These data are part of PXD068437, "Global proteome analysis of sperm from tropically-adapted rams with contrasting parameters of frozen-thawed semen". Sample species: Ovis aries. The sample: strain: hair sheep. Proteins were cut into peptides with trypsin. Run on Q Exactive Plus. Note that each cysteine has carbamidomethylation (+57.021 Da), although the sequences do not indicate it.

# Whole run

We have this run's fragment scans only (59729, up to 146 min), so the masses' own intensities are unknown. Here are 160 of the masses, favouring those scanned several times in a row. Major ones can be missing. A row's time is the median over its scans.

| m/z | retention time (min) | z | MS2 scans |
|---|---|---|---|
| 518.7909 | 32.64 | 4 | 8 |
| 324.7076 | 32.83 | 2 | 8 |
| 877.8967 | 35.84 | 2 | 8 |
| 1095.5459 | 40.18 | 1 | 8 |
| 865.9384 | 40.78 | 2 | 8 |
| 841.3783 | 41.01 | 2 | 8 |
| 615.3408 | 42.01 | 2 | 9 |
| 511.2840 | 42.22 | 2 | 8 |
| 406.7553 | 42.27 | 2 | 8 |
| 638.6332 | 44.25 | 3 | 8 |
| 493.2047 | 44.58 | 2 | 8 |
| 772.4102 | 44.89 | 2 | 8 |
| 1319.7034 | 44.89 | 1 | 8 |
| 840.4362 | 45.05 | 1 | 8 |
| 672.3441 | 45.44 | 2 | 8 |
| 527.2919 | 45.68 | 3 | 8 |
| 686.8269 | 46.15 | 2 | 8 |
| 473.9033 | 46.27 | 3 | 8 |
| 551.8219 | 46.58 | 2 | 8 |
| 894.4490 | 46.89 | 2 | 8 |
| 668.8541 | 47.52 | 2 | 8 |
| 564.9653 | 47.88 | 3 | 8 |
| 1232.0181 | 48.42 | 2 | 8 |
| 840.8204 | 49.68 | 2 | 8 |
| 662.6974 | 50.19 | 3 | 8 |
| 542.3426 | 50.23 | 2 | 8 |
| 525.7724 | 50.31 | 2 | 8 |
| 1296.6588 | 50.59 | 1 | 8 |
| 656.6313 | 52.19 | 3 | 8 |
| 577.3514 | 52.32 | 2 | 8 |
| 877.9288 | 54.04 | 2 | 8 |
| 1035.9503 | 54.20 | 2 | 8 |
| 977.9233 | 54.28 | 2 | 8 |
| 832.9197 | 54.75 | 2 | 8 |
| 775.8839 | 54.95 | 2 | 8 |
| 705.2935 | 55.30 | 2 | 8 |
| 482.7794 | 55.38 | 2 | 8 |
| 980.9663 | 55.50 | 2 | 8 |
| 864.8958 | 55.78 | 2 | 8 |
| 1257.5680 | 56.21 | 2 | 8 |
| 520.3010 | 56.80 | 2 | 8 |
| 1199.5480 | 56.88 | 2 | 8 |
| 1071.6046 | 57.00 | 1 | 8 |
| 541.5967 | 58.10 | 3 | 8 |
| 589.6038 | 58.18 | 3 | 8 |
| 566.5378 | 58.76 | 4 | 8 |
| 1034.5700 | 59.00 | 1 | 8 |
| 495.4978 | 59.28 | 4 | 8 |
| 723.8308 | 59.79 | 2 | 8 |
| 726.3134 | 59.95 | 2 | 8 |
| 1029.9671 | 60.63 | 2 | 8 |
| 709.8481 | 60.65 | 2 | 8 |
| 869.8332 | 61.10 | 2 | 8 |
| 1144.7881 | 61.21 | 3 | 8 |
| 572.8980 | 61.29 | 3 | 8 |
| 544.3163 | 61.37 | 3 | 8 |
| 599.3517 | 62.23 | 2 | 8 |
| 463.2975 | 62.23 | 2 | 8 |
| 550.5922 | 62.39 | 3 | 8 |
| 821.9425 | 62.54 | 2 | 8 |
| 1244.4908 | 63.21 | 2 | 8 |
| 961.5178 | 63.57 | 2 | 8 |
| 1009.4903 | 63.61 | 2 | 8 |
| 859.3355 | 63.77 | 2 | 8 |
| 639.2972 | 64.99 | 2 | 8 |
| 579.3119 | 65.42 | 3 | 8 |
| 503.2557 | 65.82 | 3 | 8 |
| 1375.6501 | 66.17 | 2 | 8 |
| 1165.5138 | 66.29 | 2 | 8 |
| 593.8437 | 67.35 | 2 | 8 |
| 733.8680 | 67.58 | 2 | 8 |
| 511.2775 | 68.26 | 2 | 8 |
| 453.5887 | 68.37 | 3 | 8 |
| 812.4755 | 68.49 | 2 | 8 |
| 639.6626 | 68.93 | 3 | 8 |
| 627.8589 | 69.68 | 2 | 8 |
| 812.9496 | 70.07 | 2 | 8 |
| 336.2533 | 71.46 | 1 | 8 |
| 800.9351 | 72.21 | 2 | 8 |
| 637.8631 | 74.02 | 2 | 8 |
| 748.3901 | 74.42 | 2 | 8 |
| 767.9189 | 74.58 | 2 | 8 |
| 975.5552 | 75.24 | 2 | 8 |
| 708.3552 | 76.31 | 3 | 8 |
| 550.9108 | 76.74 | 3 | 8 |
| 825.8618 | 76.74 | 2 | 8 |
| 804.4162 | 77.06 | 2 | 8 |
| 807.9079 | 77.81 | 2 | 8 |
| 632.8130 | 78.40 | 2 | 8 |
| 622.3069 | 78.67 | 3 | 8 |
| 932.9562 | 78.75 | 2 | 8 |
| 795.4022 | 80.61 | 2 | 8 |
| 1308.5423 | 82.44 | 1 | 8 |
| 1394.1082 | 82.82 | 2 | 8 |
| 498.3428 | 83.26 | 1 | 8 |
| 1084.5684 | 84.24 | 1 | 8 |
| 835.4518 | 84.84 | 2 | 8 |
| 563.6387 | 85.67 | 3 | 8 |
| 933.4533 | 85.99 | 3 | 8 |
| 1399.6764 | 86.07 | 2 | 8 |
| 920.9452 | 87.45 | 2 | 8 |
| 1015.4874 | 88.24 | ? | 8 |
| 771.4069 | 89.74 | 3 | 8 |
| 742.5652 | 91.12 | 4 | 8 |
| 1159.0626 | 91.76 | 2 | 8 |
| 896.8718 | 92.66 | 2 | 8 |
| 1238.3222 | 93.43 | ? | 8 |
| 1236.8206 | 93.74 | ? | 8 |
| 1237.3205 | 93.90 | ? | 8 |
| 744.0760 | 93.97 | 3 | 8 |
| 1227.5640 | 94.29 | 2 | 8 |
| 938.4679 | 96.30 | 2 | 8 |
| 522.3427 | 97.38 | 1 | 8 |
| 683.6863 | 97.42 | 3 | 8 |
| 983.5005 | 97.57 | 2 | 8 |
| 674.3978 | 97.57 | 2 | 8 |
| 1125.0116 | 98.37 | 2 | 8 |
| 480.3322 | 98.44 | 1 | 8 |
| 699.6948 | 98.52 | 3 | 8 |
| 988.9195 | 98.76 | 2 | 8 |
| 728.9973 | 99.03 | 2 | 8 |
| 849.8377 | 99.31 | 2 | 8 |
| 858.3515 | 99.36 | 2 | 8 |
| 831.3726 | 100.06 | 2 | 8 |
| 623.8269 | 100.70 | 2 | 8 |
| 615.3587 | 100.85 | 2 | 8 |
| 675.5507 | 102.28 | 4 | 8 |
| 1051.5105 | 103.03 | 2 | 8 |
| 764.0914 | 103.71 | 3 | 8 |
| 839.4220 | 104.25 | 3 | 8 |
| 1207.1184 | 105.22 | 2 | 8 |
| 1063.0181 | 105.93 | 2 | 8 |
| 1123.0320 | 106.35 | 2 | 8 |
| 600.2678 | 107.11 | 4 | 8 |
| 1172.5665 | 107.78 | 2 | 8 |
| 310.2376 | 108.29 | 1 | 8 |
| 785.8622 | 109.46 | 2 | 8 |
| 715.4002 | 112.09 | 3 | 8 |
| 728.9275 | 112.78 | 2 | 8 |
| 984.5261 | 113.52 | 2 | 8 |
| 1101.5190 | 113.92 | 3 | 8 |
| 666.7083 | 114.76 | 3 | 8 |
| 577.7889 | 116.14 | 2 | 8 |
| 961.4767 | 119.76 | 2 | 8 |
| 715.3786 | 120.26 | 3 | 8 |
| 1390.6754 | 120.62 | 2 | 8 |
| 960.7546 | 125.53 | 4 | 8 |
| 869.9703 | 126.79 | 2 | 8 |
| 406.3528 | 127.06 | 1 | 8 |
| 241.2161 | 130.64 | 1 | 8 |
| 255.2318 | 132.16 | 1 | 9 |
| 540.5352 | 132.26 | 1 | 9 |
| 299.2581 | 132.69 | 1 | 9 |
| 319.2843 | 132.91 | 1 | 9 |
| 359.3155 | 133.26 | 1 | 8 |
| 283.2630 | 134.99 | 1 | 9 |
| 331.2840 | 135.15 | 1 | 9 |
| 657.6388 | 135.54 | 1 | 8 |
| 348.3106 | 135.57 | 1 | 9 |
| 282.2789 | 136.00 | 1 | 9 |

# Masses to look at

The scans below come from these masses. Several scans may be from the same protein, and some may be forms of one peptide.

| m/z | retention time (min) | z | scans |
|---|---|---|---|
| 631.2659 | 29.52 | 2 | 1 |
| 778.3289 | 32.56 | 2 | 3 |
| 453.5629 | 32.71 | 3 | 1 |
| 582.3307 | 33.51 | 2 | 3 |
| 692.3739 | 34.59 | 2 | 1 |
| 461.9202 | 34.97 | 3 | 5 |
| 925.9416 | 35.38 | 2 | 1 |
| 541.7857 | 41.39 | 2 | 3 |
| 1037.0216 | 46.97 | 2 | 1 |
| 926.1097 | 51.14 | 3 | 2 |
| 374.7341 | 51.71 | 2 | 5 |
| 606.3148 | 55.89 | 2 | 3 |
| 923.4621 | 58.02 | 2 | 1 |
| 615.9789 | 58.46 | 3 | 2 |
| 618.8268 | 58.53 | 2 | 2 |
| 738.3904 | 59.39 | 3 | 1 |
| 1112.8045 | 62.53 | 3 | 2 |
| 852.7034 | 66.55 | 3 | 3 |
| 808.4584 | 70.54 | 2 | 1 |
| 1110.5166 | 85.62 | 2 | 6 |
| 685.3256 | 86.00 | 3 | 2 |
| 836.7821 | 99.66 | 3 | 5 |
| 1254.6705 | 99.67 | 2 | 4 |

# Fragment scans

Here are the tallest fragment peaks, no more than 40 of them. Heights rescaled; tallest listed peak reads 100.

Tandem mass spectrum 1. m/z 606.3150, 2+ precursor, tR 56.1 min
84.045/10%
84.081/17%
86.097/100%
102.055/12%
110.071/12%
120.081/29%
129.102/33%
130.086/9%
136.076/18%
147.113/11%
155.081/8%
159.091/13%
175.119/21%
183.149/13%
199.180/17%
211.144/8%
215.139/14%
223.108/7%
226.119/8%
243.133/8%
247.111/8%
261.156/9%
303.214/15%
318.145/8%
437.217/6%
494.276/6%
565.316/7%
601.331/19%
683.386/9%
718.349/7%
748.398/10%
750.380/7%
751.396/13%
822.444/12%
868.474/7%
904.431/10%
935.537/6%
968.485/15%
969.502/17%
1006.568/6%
Fragment matches: 147.113 [y1], 261.156 [y2], 718.349 [y6], 904.431 [y7], 494.276 [b4], 565.316 [b5], 751.396 [b6], 129.102 [y1-H2O], 130.086 [y1-NH3], 84.045 [Imm-E-H2O], 84.081 [Imm-K-NH3], 86.097 [Imm-L/I], 102.055 [Imm-E], 159.091 [Imm-W]
Top candidate: PPLWAWEANK
Probability: 99%
Other candidates: n/a

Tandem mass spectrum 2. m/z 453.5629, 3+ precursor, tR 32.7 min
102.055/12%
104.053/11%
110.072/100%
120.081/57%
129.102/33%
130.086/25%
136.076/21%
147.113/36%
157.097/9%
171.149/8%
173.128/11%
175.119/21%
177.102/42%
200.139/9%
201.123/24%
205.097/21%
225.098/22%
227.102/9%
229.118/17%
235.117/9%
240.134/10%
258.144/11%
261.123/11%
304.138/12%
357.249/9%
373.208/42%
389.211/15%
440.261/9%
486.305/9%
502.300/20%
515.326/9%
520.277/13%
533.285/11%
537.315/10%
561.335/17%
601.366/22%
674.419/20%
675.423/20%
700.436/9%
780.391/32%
Fragment matches: 147.113 [y1], 373.208 [y3], 520.277 [y4], 780.391 [y6], 258.144 [b3], 129.102 [y1-H2O], 130.086 [y1-NH3], 240.134 [b3-H2O], 173.128 [SI-CO internal], 201.123 [SI internal], 225.098 [SH internal], 227.102 [PE internal], 235.117 [HP internal], 261.123 [PY internal], 102.055 [Imm-E], 110.072 [Imm-H], 120.081 [Imm-F], 136.076 [Imm-Y]
Top candidate: GSIPSHPYFPEK
Probability: 90%
Other candidates: n/a

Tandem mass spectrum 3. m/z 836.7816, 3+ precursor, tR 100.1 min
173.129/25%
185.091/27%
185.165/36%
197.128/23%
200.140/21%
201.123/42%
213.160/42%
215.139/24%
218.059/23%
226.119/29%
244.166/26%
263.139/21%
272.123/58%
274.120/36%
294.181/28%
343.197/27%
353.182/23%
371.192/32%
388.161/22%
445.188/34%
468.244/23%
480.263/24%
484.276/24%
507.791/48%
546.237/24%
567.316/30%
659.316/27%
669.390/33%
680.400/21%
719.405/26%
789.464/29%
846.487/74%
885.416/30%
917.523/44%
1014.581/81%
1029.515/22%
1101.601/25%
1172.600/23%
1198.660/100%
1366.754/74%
Fragment matches: 294.181 [y2], 480.263 [y3], 789.464 [y6], 846.487 [y7], 917.523 [y8], 1014.581 [y9], 507.791 [y9(2+)], 1101.601 [y10], 1198.660 [y11], 1366.754 [y13], 272.123 [b3], 371.192 [b4], 484.276 [b5], 353.182 [b4-H2O], 567.316 [b6-H2O], 680.400 [b7-H2O], 343.197 [a4], 185.091 [PS internal], 185.165 [VI-CO internal], 197.128 [PV internal], 213.160 [VI internal], 215.139 [IT internal], 218.059 [GC internal], 226.119 [PAG internal], 445.188 [LGCN internal]
Top candidate: VGDVITLGCNIPAPSPAGPVLWFK
Probability: 99%
Other candidates: n/a

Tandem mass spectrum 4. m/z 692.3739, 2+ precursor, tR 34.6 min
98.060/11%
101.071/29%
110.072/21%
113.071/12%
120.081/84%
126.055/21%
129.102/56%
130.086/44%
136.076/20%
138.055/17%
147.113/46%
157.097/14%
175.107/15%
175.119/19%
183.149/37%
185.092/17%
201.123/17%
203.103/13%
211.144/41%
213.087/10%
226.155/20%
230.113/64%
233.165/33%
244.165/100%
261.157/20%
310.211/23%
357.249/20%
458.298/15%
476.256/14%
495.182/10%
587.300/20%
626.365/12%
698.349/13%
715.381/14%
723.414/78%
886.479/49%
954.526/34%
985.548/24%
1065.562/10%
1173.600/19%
Fragment matches: 175.119 [y1], 626.365 [y5], 723.414 [y6], 886.479 [y7], 985.548 [y8], 136.076 [Imm-Y]
Top candidate: GMPLVYPPKPER
Probability: 90%
Other candidates: n/a

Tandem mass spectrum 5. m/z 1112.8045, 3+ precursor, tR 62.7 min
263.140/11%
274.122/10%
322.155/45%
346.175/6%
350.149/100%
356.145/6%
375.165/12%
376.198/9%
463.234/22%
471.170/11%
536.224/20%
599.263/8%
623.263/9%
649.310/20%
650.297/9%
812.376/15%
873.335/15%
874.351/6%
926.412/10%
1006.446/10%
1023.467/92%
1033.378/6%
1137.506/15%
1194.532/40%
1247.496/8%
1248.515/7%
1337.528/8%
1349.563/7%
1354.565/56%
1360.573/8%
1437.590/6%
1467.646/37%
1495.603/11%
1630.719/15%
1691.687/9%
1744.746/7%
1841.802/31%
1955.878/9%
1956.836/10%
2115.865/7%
Fragment matches: 376.198 [y3], 536.224 [y4], 649.310 [y5], 812.376 [y6], 926.412 [y7], 1023.467 [y8], 1137.506 [y9], 1194.532 [y10], 1354.565 [y11], 1467.646 [y12], 1630.719 [y13], 1744.746 [y14], 1841.802 [y15], 1955.878 [y16], 2115.865 [y17], 1437.590 [y23(2+)], 350.149 [b2], 463.234 [b3], 623.263 [b4], 1495.603 [b11], 1006.446 [y8-NH3], 1337.528 [y11-NH3], 322.155 [a2], 274.122 [LC internal], 356.145 [PEE internal], 375.165 [PNY internal], 471.170 [PEED internal], 599.263 [PEEDK internal]
Top candidate: YWLCPEEDKCNPNYLCGNPNYLCSNR
Probability: 99%
Other candidates: n/a

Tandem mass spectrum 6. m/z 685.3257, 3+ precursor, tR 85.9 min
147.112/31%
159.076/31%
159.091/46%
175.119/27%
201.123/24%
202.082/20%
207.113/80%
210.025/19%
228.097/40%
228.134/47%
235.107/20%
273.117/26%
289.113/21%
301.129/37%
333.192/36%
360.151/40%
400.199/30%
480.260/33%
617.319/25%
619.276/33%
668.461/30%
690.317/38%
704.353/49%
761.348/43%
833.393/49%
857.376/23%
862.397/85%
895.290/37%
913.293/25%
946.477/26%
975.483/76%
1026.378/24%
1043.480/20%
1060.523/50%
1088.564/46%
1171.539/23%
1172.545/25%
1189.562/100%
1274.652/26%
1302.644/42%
Fragment matches: 147.112 [y1], 333.192 [y2], 480.260 [y3], 617.319 [y4], 704.353 [y5], 833.393 [y6], 946.477 [y7], 1060.523 [y8], 1189.562 [y9], 1302.644 [y10], 159.076 [b2], 1172.545 [y9-NH3], 228.097 [b3-H2O], 202.082 [SN internal], 207.113 [SF-CO internal], 228.134 [NL internal], 235.107 [SF internal], 273.117 [SNA internal], 289.113 [SSN internal], 360.151 [SSNA internal], 159.091 [Imm-W]
Top candidate: ASSFSSNAIENLESHFWK
Probability: 99%
Other candidates: n/a

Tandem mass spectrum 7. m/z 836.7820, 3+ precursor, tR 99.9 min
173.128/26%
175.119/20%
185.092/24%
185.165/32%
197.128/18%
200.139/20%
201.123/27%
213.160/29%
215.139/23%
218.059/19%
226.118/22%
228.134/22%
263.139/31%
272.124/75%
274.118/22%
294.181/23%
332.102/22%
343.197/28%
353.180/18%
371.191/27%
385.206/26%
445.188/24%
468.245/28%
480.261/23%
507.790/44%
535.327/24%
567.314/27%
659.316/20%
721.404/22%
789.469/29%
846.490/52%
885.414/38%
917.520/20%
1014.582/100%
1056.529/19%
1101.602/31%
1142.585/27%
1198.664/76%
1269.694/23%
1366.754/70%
Same precursor as scan 3 and at about the same time. The peaks in common include scan 3's y6, y7, y8, y9, y9(2+), y10, y11 and y13.
Fragment matches: 294.181 [y2], 480.261 [y3], 789.469 [y6], 846.490 [y7], 917.520 [y8], 1014.582 [y9], 507.790 [y9(2+)], 1101.602 [y10], 1198.664 [y11], 1269.694 [y12], 1366.754 [y13], 272.124 [b3], 371.191 [b4], 1142.585 [b11], 353.180 [b4-H2O], 567.314 [b6-H2O], 343.197 [a4], 185.092 [PS internal], 185.165 [VI-CO internal], 197.128 [PV internal], 200.139 [NI-CO internal], 213.160 [VI internal], 215.139 [IT internal], 218.059 [GC internal], 226.118 [PAG internal], 228.134 [NI internal], 332.102 [GCN internal], 385.206 [GDVI internal], 445.188 [LGCN internal], 535.327 [PAGPVL internal]
Top candidate: VGDVITLGCNIPAPSPAGPVLWFK
Probability: 99%
Other candidates: n/a

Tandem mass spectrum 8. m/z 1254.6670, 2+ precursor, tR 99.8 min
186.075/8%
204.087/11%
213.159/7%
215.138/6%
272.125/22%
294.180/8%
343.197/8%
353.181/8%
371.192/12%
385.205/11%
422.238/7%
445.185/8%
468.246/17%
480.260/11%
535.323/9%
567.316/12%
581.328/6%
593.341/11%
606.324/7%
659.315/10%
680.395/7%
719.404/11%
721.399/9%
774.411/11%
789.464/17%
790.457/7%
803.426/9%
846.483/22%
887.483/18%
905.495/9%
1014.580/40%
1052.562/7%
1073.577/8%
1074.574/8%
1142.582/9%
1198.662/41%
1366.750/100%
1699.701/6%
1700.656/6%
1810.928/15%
Same neutral mass as scan 3, at another charge and at about the same time. The peaks in common include scan 3's b4, y2, y3, y6, y7, y9, y11 and y13.
Fragment matches: 294.180 [y2], 480.260 [y3], 593.341 [y4], 789.464 [y6], 846.483 [y7], 1014.580 [y9], 1198.662 [y11], 1366.750 [y13], 1810.928 [y17], 272.125 [b3], 371.192 [b4], 1142.582 [b11], 353.181 [b4-H2O], 567.316 [b6-H2O], 680.395 [b7-H2O], 343.197 [a4], 213.159 [VI internal], 215.138 [IT internal], 385.205 [GDVI internal], 422.238 [PAGPV internal], 445.185 [LGCN internal], 535.323 [PAGPVL internal]
Top candidate: VGDVITLGCNIPAPSPAGPVLWFK
Probability: 90%
Other candidates: n/a

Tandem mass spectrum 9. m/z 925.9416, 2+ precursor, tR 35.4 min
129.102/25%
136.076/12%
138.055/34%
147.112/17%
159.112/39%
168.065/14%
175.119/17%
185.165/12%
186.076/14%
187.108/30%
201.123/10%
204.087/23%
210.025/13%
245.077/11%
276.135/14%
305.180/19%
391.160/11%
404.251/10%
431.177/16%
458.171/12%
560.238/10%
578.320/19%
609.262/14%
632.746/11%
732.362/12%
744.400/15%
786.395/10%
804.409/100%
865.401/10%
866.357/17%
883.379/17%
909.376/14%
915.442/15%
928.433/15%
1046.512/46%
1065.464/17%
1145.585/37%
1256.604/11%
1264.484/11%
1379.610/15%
Fragment matches: 147.112 [y1], 305.180 [y3], 404.251 [y4], 578.320 [y6], 804.409 [y8], 1046.512 [y10], 1145.585 [y11], 187.108 [b2], 431.177 [b4], 129.102 [y1-H2O], 201.123 [y2-NH3], 786.395 [y8-H2O], 915.442 [y9-NH3], 1256.604 [y12-NH3], 560.238 [b5-H2O], 159.112 [a2], 245.077 [ED internal], 276.135 [FQ internal], 391.160 [DFQ internal]
Top candidate: SVEDFQVNQPESSVSAK
Probability: 99%
Other candidates: n/a

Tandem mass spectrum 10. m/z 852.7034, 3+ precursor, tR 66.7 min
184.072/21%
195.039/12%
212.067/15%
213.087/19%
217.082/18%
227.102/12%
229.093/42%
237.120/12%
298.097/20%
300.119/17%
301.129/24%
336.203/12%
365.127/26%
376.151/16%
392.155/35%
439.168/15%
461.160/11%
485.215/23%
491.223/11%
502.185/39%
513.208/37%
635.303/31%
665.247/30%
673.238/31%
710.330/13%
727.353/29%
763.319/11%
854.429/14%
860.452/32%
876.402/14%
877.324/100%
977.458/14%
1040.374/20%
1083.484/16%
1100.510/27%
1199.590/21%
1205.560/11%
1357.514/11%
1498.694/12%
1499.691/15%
Fragment matches: 365.127 [y2], 502.185 [y3], 665.247 [y4], 877.324 [y6], 439.168 [y6(2+)], 1357.514 [y10], 229.093 [b2], 392.155 [b3], 491.223 [b4], 727.353 [b6], 1100.510 [b9], 1199.590 [b10], 212.067 [b2-NH3], 710.330 [b6-NH3], 1083.484 [b9-NH3], 635.303 [b11-NH3(2+)], 1498.694 [b13-H2O], 1499.691 [b13-NH3], 213.087 [PD internal], 217.082 [SE internal], 227.102 [PE internal], 298.097 [HC internal], 301.129 [YH internal], 336.203 [VVH internal], 376.151 [YPD internal], 461.160 [YHC internal], 513.208 [PDYH internal], 673.238 [PDYHC internal]
Top candidate: NNYVVHPEFVSETYPDYHCW
Probability: 99%
Other candidates: n/a
Probable second peptide in the scan: RPCFSDLTLDETYVPKPFDEK (3+, m/z 853.08): 763.319 [b6], 860.452 [y7], 876.402 [b7], 1205.560 [b10]

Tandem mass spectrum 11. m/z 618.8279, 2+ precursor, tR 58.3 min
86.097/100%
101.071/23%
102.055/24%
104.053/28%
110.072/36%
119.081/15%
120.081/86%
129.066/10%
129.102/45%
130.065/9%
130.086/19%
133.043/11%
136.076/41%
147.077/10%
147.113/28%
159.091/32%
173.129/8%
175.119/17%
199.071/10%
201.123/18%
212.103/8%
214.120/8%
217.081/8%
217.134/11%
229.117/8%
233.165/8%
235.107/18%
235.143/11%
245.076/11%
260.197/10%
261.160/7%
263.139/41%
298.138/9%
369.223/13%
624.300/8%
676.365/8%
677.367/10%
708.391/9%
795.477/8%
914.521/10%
Fragment matches: 147.113 [y1], 708.391 [y6], 217.081 [b2], 129.102 [y1-H2O], 130.086 [y1-NH3], 199.071 [b2-H2O], 298.138 [b3-H2O], 102.055 [a1], 86.097 [Imm-L/I], 120.081 [Imm-F]
Top candidate: ESVNVLDSFVK
Probability: 90%
Other candidates: n/a

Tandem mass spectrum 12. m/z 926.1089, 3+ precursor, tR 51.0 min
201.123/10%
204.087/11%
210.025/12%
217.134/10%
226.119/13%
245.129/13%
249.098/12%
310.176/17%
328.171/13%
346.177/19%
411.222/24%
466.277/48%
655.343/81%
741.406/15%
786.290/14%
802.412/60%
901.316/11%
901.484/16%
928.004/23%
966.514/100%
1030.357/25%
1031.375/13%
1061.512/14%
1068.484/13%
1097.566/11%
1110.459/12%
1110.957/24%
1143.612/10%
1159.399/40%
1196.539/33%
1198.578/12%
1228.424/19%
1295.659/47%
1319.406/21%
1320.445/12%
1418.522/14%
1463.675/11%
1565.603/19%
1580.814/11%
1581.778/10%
Fragment matches: 466.277 [y4], 741.406 [y6], 966.514 [y8], 1097.566 [y9], 1295.659 [y11], 1580.814 [y14], 201.123 [b2], 1068.484 [b9], 1196.539 [b10], 1463.675 [b13-H2O]
Top candidate: ISMEVQDHQQPSTPTMPQFQPPPR
Probability: 90%
Other candidates: n/a

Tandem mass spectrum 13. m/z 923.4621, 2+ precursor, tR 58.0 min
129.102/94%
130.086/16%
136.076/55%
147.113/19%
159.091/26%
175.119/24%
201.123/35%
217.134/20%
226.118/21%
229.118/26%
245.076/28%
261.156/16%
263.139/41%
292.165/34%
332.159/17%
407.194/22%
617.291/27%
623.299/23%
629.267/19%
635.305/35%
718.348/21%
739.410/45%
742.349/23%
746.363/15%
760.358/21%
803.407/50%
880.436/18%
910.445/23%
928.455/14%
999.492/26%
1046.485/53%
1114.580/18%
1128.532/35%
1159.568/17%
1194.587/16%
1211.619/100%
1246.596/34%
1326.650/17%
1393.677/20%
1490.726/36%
Compared with scan 1, this peptide measures about 634.29 Da heavier. Recurring here: scan 1's y1, y2 and y6.
Fragment matches: 147.113 [y1], 261.156 [y2], 718.348 [y6], 1211.619 [y10], 1326.650 [y11], 229.118 [b2], 635.305 [b5], 129.102 [y1-H2O], 130.086 [y1-NH3], 1194.587 [y10-NH3], 617.291 [b5-H2O], 201.123 [a2], 407.194 [YKD internal], 136.076 [Imm-Y], 159.091 [Imm-W]
Top candidate: EVYKDPPLWAWEANK
Probability: 99%
Other candidates: n/a
Probable second peptide in the scan: EDLPFSLGTQHGPYMR (2+, m/z 924.44): 175.119 [y1], 245.076 [b2], 623.299 [y5], 760.358 [y6], 1046.485 [y9], 1159.568 [y10], 1246.596 [y11], 1393.677 [y12], 1490.726 [y13]

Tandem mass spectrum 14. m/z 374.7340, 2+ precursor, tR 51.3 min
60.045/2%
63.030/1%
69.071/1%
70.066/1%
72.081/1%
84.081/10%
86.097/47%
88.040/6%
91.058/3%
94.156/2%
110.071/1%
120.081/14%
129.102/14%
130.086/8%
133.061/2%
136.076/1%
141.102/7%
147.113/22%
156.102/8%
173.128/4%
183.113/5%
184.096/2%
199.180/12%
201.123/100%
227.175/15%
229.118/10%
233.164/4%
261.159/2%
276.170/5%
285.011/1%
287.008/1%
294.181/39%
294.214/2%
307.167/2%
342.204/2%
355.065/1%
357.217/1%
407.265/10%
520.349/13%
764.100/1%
Fragment matches: nothing assigned
Top candidate: unassigned

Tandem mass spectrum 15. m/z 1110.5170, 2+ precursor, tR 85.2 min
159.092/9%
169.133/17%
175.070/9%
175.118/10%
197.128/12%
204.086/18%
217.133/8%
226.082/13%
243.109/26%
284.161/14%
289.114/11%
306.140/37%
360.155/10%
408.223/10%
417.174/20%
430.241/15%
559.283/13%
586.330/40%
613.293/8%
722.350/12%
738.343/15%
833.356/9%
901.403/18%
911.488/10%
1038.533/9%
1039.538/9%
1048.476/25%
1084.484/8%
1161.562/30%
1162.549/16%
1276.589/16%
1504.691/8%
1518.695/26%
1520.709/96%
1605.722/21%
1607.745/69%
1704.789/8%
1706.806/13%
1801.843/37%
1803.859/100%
Fragment matches: nothing assigned
Top candidate: no peptide assigned

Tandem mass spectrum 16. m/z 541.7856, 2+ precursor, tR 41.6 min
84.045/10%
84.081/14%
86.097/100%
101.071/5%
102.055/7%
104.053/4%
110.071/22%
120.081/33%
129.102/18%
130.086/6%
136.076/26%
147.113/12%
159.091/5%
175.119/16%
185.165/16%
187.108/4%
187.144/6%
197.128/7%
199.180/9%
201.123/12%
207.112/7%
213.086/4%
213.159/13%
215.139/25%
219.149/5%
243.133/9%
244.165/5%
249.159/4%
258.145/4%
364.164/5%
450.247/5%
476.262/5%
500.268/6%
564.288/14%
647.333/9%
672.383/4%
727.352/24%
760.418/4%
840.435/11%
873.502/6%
Fragment matches: 175.119 [y1], 450.247 [y3], 564.288 [y4], 727.352 [y5], 840.435 [y6], 243.133 [b2], 102.055 [a1], 215.139 [a2], 84.045 [Imm-E-H2O], 86.097 [Imm-L/I], 101.071 [Imm-Q], 120.081 [Imm-F], 136.076 [Imm-Y]
Top candidate: ELIYNFQR
Probability: 99%
Other candidates: n/a

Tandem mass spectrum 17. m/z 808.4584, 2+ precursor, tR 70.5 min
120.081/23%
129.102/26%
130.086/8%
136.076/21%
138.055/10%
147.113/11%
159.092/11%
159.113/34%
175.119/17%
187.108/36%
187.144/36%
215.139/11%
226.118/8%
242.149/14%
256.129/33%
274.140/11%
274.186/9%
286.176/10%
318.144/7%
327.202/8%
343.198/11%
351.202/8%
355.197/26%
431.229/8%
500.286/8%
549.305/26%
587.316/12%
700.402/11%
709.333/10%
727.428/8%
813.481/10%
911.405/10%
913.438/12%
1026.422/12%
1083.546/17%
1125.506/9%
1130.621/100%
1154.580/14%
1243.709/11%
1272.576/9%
Fragment matches: 175.119 [y1], 274.186 [y2], 500.286 [y4], 587.316 [y5], 700.402 [y6], 813.481 [y7], 1130.621 [y10], 1243.709 [y11], 187.108 [b2], 274.140 [b3], 256.129 [b3-H2O], 355.197 [b4-H2O], 159.113 [a2], 286.176 [VSV internal], 318.144 [PGY internal], 431.229 [LPGY internal], 136.076 [Imm-Y]
Top candidate: SVSVLPGYLISPEVR
Probability: 99%
Other candidates: n/a

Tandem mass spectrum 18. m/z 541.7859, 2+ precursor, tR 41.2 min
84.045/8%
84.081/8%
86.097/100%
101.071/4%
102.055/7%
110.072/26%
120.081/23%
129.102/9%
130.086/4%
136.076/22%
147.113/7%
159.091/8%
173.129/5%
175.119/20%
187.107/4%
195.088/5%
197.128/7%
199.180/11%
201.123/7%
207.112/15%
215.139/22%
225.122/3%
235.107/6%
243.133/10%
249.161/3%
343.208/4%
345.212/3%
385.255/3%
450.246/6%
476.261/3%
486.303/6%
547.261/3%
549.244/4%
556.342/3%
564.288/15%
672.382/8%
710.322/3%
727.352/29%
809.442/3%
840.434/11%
Same precursor as scan 16 and at about the same time. Recurring here: scan 16's b2, y1, y3, y4, y5 and y6.
Fragment matches: 175.119 [y1], 450.246 [y3], 564.288 [y4], 727.352 [y5], 840.434 [y6], 243.133 [b2], 547.261 [y4-NH3], 710.322 [y5-NH3], 225.122 [b2-H2O], 102.055 [a1], 215.139 [a2], 84.045 [Imm-E-H2O], 86.097 [Imm-L/I], 101.071 [Imm-Q], 120.081 [Imm-F], 136.076 [Imm-Y]
Top candidate: ELIYNFQR
Probability: 99%
Other candidates: n/a
Probable second peptide in the scan: LLGHGQPLHWTPLR (3+, m/z 542.31): 385.255 [y3], 486.303 [y4], 672.382 [y5], 809.442 [y6]

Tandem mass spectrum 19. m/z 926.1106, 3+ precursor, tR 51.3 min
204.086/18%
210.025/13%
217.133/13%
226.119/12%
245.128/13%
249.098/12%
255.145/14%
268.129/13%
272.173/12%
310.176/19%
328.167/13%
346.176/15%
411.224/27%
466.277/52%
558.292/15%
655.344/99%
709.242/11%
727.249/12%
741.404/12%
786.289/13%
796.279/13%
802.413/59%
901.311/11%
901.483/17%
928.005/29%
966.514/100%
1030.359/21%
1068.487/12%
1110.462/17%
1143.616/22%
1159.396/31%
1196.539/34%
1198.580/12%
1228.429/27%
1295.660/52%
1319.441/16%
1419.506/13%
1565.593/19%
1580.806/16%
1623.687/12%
Same precursor as scan 12 and at about the same time. The peaks in common include that scan's b9, b10, y4, y6, y8, y11 and y14.
Fragment matches: 272.173 [y2], 466.277 [y4], 741.404 [y6], 966.514 [y8], 1295.660 [y11], 1580.806 [y14], 1068.487 [b9], 1196.539 [b10], 255.145 [y2-NH3]
Top candidate: ISMEVQDHQQPSTPTMPQFQPPPR
Probability: 90%
Other candidates: n/a

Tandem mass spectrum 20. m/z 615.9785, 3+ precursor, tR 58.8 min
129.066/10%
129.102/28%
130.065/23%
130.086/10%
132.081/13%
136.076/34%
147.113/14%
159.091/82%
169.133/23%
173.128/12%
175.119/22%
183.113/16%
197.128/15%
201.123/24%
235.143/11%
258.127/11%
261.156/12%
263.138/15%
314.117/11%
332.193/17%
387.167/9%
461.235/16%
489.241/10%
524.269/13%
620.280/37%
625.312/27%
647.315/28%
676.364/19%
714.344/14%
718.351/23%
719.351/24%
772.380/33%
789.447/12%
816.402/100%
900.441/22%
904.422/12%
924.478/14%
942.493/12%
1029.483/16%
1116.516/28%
The same neutral mass as scan 13, at another charge. Shared peaks include scan 13's y1, y2 and y6.
Fragment matches: 147.113 [y1], 261.156 [y2], 332.193 [y3], 461.235 [y4], 647.315 [y5], 718.351 [y6], 904.422 [y7], 942.493 [b8], 129.102 [y1-H2O], 130.086 [y1-NH3], 714.344 [b6-H2O], 924.478 [b8-H2O], 201.123 [a2], 387.167 [AWE internal], 136.076 [Imm-Y], 159.091 [Imm-W]
Top candidate: EVYKDPPLWAWEANK
Probability: 99%
Other candidates: n/a

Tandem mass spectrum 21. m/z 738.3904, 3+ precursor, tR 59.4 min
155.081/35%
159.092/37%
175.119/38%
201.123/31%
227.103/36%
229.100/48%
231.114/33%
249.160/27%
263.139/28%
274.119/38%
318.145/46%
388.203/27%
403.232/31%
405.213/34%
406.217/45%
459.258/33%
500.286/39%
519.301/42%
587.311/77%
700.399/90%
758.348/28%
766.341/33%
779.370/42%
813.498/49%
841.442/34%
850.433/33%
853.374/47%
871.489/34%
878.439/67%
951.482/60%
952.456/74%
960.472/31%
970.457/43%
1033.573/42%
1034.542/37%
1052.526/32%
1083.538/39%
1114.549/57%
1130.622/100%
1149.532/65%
Compared with scan 17, the neutral mass is about 597.25 Da heavier. Recurring here: that scan's y1, y4, y5, y6, y7 and y10.
Fragment matches: 175.119 [y1], 403.232 [y3], 500.286 [y4], 587.311 [y5], 700.399 [y6], 813.498 [y7], 1033.573 [y9], 1130.622 [y10], 970.457 [b10], 1083.538 [b11], 766.341 [b8-H2O], 853.374 [b9-H2O], 952.456 [b10-H2O], 318.145 [PGY internal]
Top candidate: SSQAHSSVSVLPGYLISPEVR
Probability: 90%
Other candidates: n/a

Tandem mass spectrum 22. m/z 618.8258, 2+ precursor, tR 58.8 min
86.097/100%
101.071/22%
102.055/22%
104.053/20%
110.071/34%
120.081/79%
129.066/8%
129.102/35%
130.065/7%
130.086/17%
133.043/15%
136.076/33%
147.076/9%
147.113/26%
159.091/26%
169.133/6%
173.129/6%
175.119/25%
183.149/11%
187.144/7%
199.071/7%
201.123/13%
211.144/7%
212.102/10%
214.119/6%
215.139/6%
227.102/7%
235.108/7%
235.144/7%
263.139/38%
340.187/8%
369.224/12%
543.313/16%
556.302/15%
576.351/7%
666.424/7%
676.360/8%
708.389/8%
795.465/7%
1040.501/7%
Fragment matches: 147.113 [y1], 708.389 [y6], 129.102 [y1-H2O], 130.086 [y1-NH3], 199.071 [b2-H2O], 102.055 [a1], 86.097 [Imm-L/I], 120.081 [Imm-F]
Top candidate: ESVNVLDSFVK
Probability: 60%
Other candidates: n/a

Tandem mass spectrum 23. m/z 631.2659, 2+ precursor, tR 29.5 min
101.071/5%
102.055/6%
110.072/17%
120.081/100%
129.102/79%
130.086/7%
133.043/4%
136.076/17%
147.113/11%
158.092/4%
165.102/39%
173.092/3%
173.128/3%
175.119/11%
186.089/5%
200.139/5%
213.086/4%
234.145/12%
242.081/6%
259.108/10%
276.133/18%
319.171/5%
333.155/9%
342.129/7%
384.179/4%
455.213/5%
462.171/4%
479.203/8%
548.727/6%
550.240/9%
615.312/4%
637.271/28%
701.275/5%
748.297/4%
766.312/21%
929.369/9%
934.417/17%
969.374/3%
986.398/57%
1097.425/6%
Fragment matches: 175.119 [y1], 319.171 [y3], 479.203 [y4], 550.240 [y5], 637.271 [y6], 766.312 [y7], 929.369 [y8], 986.398 [y9], 276.133 [b2], 333.155 [b3], 158.092 [y1-NH3], 462.171 [y4-NH3], 748.297 [y7-H2O], 969.374 [y9-NH3], 1097.425 [y10-NH3], 548.727 [y10-H2O(2+)], 259.108 [b2-NH3], 101.071 [Imm-Q], 102.055 [Imm-E], 120.081 [Imm-F], 133.043 [Imm-C(cam)], 136.076 [Imm-Y]
Top candidate: FQGYESACSGR
Probability: 99%
Other candidates: n/a

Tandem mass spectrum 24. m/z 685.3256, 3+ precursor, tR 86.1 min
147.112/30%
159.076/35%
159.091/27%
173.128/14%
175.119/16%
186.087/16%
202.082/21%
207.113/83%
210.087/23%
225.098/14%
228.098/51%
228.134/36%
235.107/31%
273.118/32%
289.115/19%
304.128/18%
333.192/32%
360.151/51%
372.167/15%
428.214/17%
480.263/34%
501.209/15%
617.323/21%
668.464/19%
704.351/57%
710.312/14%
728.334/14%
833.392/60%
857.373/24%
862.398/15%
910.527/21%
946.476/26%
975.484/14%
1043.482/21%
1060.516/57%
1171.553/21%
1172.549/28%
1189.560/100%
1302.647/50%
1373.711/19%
Same precursor as scan 6 and at about the same time. Shared peaks include that scan's y3, y4, y5, y6, y7, y8, y9 and y10.
Fragment matches: 147.112 [y1], 333.192 [y2], 480.263 [y3], 617.323 [y4], 704.351 [y5], 833.392 [y6], 946.476 [y7], 1060.516 [y8], 1189.560 [y9], 1302.647 [y10], 159.076 [b2], 1171.553 [y9-H2O], 228.098 [b3-H2O], 186.087 [NA internal], 202.082 [SN internal], 207.113 [SF-CO internal], 225.098 [SH internal], 228.134 [NL internal], 235.107 [SF internal], 273.118 [SNA internal], 289.115 [SSN internal], 360.151 [SSNA internal], 372.167 [SHF internal], 428.214 [NAIE internal], 501.209 [ESHF internal], 159.091 [Imm-W], 1172.549 [y9-H2O 13C]
Top candidate: ASSFSSNAIENLESHFWK
Probability: 99%
Other candidates: n/a

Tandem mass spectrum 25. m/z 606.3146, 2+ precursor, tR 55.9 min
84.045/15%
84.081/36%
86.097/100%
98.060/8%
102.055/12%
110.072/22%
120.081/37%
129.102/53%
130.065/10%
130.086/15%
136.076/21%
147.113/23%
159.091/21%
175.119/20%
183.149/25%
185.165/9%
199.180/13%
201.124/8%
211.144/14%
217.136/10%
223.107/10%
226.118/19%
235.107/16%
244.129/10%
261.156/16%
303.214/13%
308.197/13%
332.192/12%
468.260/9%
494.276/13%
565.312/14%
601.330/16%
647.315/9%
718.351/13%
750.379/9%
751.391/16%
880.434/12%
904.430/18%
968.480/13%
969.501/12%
The same precursor as scan 1 and at about the same time. The peaks in common include that scan's b4, b5, b6, y1, y2, y6 and y7.
Fragment matches: 147.113 [y1], 261.156 [y2], 332.192 [y3], 647.315 [y5], 718.351 [y6], 904.430 [y7], 308.197 [b3], 494.276 [b4], 565.312 [b5], 751.391 [b6], 880.434 [b7], 129.102 [y1-H2O], 130.086 [y1-NH3], 244.129 [y2-NH3], 183.149 [PL-CO internal], 211.144 [PL internal], 468.260 [PLWA internal], 84.045 [Imm-E-H2O], 84.081 [Imm-K-NH3], 86.097 [Imm-L/I], 102.055 [Imm-E], 159.091 [Imm-W]
Top candidate: PPLWAWEANK
Probability: 99%
Other candidates: n/a

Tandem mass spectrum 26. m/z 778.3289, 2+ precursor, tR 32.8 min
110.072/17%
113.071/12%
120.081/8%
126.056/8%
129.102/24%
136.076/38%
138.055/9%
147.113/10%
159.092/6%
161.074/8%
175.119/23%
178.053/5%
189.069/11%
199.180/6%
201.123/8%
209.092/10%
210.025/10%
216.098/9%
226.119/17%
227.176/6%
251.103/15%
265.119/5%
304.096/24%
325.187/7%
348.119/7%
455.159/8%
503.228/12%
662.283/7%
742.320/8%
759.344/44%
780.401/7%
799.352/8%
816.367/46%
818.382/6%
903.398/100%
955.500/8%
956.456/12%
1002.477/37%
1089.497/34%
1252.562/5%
Fragment matches: 175.119 [y1], 759.344 [y6], 816.367 [y7], 903.398 [y8], 1089.497 [y10], 1252.562 [y11], 189.069 [b2], 304.096 [b3], 742.320 [y6-NH3], 161.074 [a2], 251.103 [YS internal], 136.076 [Imm-Y]
Top candidate: GMDYSVSGPPCTER
Probability: 99%
Other candidates: n/a

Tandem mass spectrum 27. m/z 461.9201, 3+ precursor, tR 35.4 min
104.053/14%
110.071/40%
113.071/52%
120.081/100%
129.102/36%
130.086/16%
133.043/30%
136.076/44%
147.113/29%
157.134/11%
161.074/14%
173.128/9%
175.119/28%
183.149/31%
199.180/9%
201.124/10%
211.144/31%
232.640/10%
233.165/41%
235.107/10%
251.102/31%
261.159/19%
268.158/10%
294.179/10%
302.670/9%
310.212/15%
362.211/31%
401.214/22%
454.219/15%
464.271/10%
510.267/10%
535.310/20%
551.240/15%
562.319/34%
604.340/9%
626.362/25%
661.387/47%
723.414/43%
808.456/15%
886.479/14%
Same neutral mass as scan 4, in a different charge state. Recurring here: scan 4's y1, y5, y6 and y7.
Fragment matches: 175.119 [y1], 401.214 [y3], 626.362 [y5], 723.414 [y6], 362.211 [y6(2+)], 886.479 [y7], 161.074 [a2], 310.212 [PLV internal], 104.053 [Imm-M], 136.076 [Imm-Y]
Top candidate: GMPLVYPPKPER
Probability: 90%
Other candidates: n/a

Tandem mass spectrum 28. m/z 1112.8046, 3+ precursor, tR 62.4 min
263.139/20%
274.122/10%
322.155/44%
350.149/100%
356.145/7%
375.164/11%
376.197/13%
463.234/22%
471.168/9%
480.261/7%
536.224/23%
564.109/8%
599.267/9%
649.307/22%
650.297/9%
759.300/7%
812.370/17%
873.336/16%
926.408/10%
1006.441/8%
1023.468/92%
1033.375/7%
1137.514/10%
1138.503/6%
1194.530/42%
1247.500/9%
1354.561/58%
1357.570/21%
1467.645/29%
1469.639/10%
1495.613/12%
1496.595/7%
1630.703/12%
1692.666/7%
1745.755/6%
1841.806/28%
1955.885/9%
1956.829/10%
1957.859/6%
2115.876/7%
The same precursor as scan 5 and at about the same time. Recurring here: that scan's y8, y9, y10, y11, y12, y13, y15 and y17.
Fragment matches: 376.197 [y3], 536.224 [y4], 649.307 [y5], 812.370 [y6], 926.408 [y7], 1023.468 [y8], 1137.514 [y9], 1194.530 [y10], 1354.561 [y11], 1467.645 [y12], 1630.703 [y13], 1841.806 [y15], 2115.876 [y17], 1357.570 [y22(2+)], 350.149 [b2], 463.234 [b3], 1006.441 [y8-NH3], 322.155 [a2], 274.122 [LC internal], 356.145 [PEE internal], 375.164 [PNY internal], 471.168 [PEED internal], 599.267 [PEEDK internal], 759.300 [PEEDKC internal]
Top candidate: YWLCPEEDKCNPNYLCGNPNYLCSNR
Probability: 99%
Other candidates: n/a

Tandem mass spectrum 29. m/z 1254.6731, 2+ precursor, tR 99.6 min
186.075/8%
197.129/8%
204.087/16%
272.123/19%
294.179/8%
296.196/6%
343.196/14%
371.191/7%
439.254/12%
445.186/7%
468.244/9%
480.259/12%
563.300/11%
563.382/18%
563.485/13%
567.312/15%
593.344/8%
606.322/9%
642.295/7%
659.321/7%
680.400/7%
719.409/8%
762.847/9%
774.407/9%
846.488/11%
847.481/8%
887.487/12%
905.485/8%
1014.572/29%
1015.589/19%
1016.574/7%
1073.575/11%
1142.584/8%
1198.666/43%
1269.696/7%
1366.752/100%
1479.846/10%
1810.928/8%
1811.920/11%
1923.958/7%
The same neutral mass as scan 7, at another charge and at about the same time. Shared peaks include that scan's b11, y2, y3, y7, y9, y11, y12 and y13.
Fragment matches: 294.179 [y2], 480.259 [y3], 593.344 [y4], 846.488 [y7], 1014.572 [y9], 1198.666 [y11], 1269.696 [y12], 1366.752 [y13], 1479.846 [y14], 1810.928 [y17], 272.123 [b3], 371.191 [b4], 1142.584 [b11], 567.312 [b6-H2O], 680.400 [b7-H2O], 343.196 [a4], 197.129 [PV internal], 445.186 [LGCN internal], 1811.920 [y17 13C]
Top candidate: VGDVITLGCNIPAPSPAGPVLWFK
Probability: 99%
Other candidates: n/a

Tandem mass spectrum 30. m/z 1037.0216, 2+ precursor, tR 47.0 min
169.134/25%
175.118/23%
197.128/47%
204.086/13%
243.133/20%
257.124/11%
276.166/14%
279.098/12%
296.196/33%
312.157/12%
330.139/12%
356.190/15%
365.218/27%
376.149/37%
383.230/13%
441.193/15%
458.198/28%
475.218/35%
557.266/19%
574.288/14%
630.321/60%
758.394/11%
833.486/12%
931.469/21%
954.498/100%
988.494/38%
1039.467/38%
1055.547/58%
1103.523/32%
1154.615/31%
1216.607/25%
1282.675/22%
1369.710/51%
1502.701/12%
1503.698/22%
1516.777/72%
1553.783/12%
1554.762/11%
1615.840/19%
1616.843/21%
Fragment matches: 175.118 [y1], 276.166 [y2], 630.321 [y5], 954.498 [y8], 1055.547 [y9], 1154.615 [y10], 1282.675 [y11], 1369.710 [y12], 1516.777 [y13], 1615.840 [y14], 330.139 [b3], 458.198 [b4], 557.266 [b5], 257.124 [QQ internal], 356.190 [QQV internal], 1616.843 [y14 13C]
Top candidate: NSQQVFSQVTPNLPQETR
Probability: 99%
Other candidates: n/a

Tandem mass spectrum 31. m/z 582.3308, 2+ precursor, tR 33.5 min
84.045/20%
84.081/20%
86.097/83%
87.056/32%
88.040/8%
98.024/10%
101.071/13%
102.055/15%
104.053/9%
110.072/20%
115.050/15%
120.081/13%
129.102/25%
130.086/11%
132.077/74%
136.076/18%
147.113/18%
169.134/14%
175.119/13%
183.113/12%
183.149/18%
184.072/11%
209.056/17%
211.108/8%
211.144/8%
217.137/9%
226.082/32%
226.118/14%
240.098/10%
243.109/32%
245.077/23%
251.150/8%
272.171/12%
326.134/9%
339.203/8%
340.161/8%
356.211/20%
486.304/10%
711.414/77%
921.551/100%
Fragment matches: 175.119 [y1], 272.171 [y2], 486.304 [y4], 711.414 [y6], 356.211 [y6(2+)], 921.551 [y8], 243.109 [b2], 340.161 [b3], 226.082 [b2-NH3], 87.056 [a1], 183.149 [PL-CO internal], 211.144 [PL internal], 226.118 [QP internal], 339.203 [QPL internal], 84.045 [Imm-Q-NH3], 86.097 [Imm-L/I], 101.071 [Imm-Q]
Top candidate: NQPLPQITPR
Probability: 99%
Other candidates: n/a

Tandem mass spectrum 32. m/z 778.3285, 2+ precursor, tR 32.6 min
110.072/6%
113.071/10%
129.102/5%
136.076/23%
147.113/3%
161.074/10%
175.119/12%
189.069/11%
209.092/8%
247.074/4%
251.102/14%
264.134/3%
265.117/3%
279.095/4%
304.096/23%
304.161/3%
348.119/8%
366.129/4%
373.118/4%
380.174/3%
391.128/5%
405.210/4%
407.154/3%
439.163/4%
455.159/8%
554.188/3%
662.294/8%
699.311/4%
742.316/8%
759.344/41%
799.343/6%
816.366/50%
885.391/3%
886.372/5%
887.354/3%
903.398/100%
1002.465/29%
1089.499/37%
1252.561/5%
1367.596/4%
The same precursor as scan 26 and at about the same time. Shared peaks include that scan's b2, b3, y1, y6, y7, y8, y10 and y11.
Fragment matches: 175.119 [y1], 304.161 [y2], 405.210 [y3], 662.294 [y5], 759.344 [y6], 816.366 [y7], 903.398 [y8], 1002.465 [y9], 1089.499 [y10], 1252.561 [y11], 1367.596 [y12], 189.069 [b2], 304.096 [b3], 554.188 [b5], 742.316 [y6-NH3], 799.343 [y7-NH3], 885.391 [y8-H2O], 886.372 [y8-NH3], 161.074 [a2], 247.074 [MD internal], 251.102 [YS internal], 279.095 [DY internal], 348.119 [DYS-H2O internal], 366.129 [DYS internal], 373.118 [CTE-H2O internal], 391.128 [CTE internal], 136.076 [Imm-Y]
Top candidate: GMDYSVSGPPCTER
Probability: 99%
Other candidates: n/a

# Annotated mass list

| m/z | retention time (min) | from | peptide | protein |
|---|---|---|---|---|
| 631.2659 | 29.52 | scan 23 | FQGYESACSGR | MYORG |
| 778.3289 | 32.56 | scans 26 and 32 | GMDYSVSGPPCTER | MYORG |
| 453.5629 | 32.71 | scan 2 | GSIPSHPYFPEK | MYORG |
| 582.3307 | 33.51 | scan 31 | NQPLPQITPR | MYORG |
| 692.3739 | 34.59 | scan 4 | GMPLVYPPKPER | MYORG |
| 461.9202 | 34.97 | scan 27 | GMPLVYPPKPER | MYORG |
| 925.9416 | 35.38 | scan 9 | SVEDFQVNQPESSVSAK | SIRPD |
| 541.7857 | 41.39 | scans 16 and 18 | ELIYNFQR | SIRPD |
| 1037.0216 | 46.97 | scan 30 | NSQQVFSQVTPNLPQETR | Uncharacterized protein (A0AC11ECF4) |
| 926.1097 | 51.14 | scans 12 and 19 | ISMEVQDHQQPSTPTMPQFQPPPR | Uncharacterized protein (A0AC11ECF4) |
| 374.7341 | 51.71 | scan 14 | no label | - |
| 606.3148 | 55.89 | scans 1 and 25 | PPLWAWEANK | MYORG |
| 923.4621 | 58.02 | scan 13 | EVYKDPPLWAWEANK | MYORG |
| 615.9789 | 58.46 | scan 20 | EVYKDPPLWAWEANK | MYORG |
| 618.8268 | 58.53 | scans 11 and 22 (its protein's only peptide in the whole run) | ESVNVLDSFVK | Core Histone H2A/H2B/H3 domain-containing protein (A0A835ZJ84) (rests on one peptide) |
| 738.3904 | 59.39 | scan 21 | SSQAHSSVSVLPGYLISPEVR | Uncharacterized protein (A0AC11ECF4) |
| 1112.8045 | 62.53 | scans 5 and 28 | YWLCPEEDKCNPNYLCGNPNYLCSNR | MYORG |
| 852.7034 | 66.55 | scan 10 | NNYVVHPEFVSETYPDYHCW | MYORG |
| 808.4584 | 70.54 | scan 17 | SVSVLPGYLISPEVR | Uncharacterized protein (A0AC11ECF4) |
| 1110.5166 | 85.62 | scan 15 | no label | - |
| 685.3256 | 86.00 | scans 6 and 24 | ASSFSSNAIENLESHFWK | a variant or close relative of Uncharacterized protein (A0AC11ECF4) |
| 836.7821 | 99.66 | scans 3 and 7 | VGDVITLGCNIPAPSPAGPVLWFK | SIRPD |
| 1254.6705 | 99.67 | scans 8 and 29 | VGDVITLGCNIPAPSPAGPVLWFK | SIRPD |

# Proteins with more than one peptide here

- Scans 1, 2, 4, 5, 10, 13, 20, 23, 25, 26, 27, 28, 31 and 32: 9 peptides of Myogenesis regulating glycosidase (MYORG, A0AC11B5G8). These scans cover residues 27-41, 75-112, 146-157, 176-185, 198-208, 214-227 and 284-303 of its 303 residues.
- Scans 3, 7, 8, 9, 16, 18 and 29: 3 peptides of Uncharacterized protein (SIRPD, A0AC11EES5). These scans cover residues 28-68 and 191-198 of its 286 residues.
- Scans 6, 12, 17, 19, 21, 24 and 30: 5 peptides of Uncharacterized protein (A0AC11ECF4) or of its close relatives.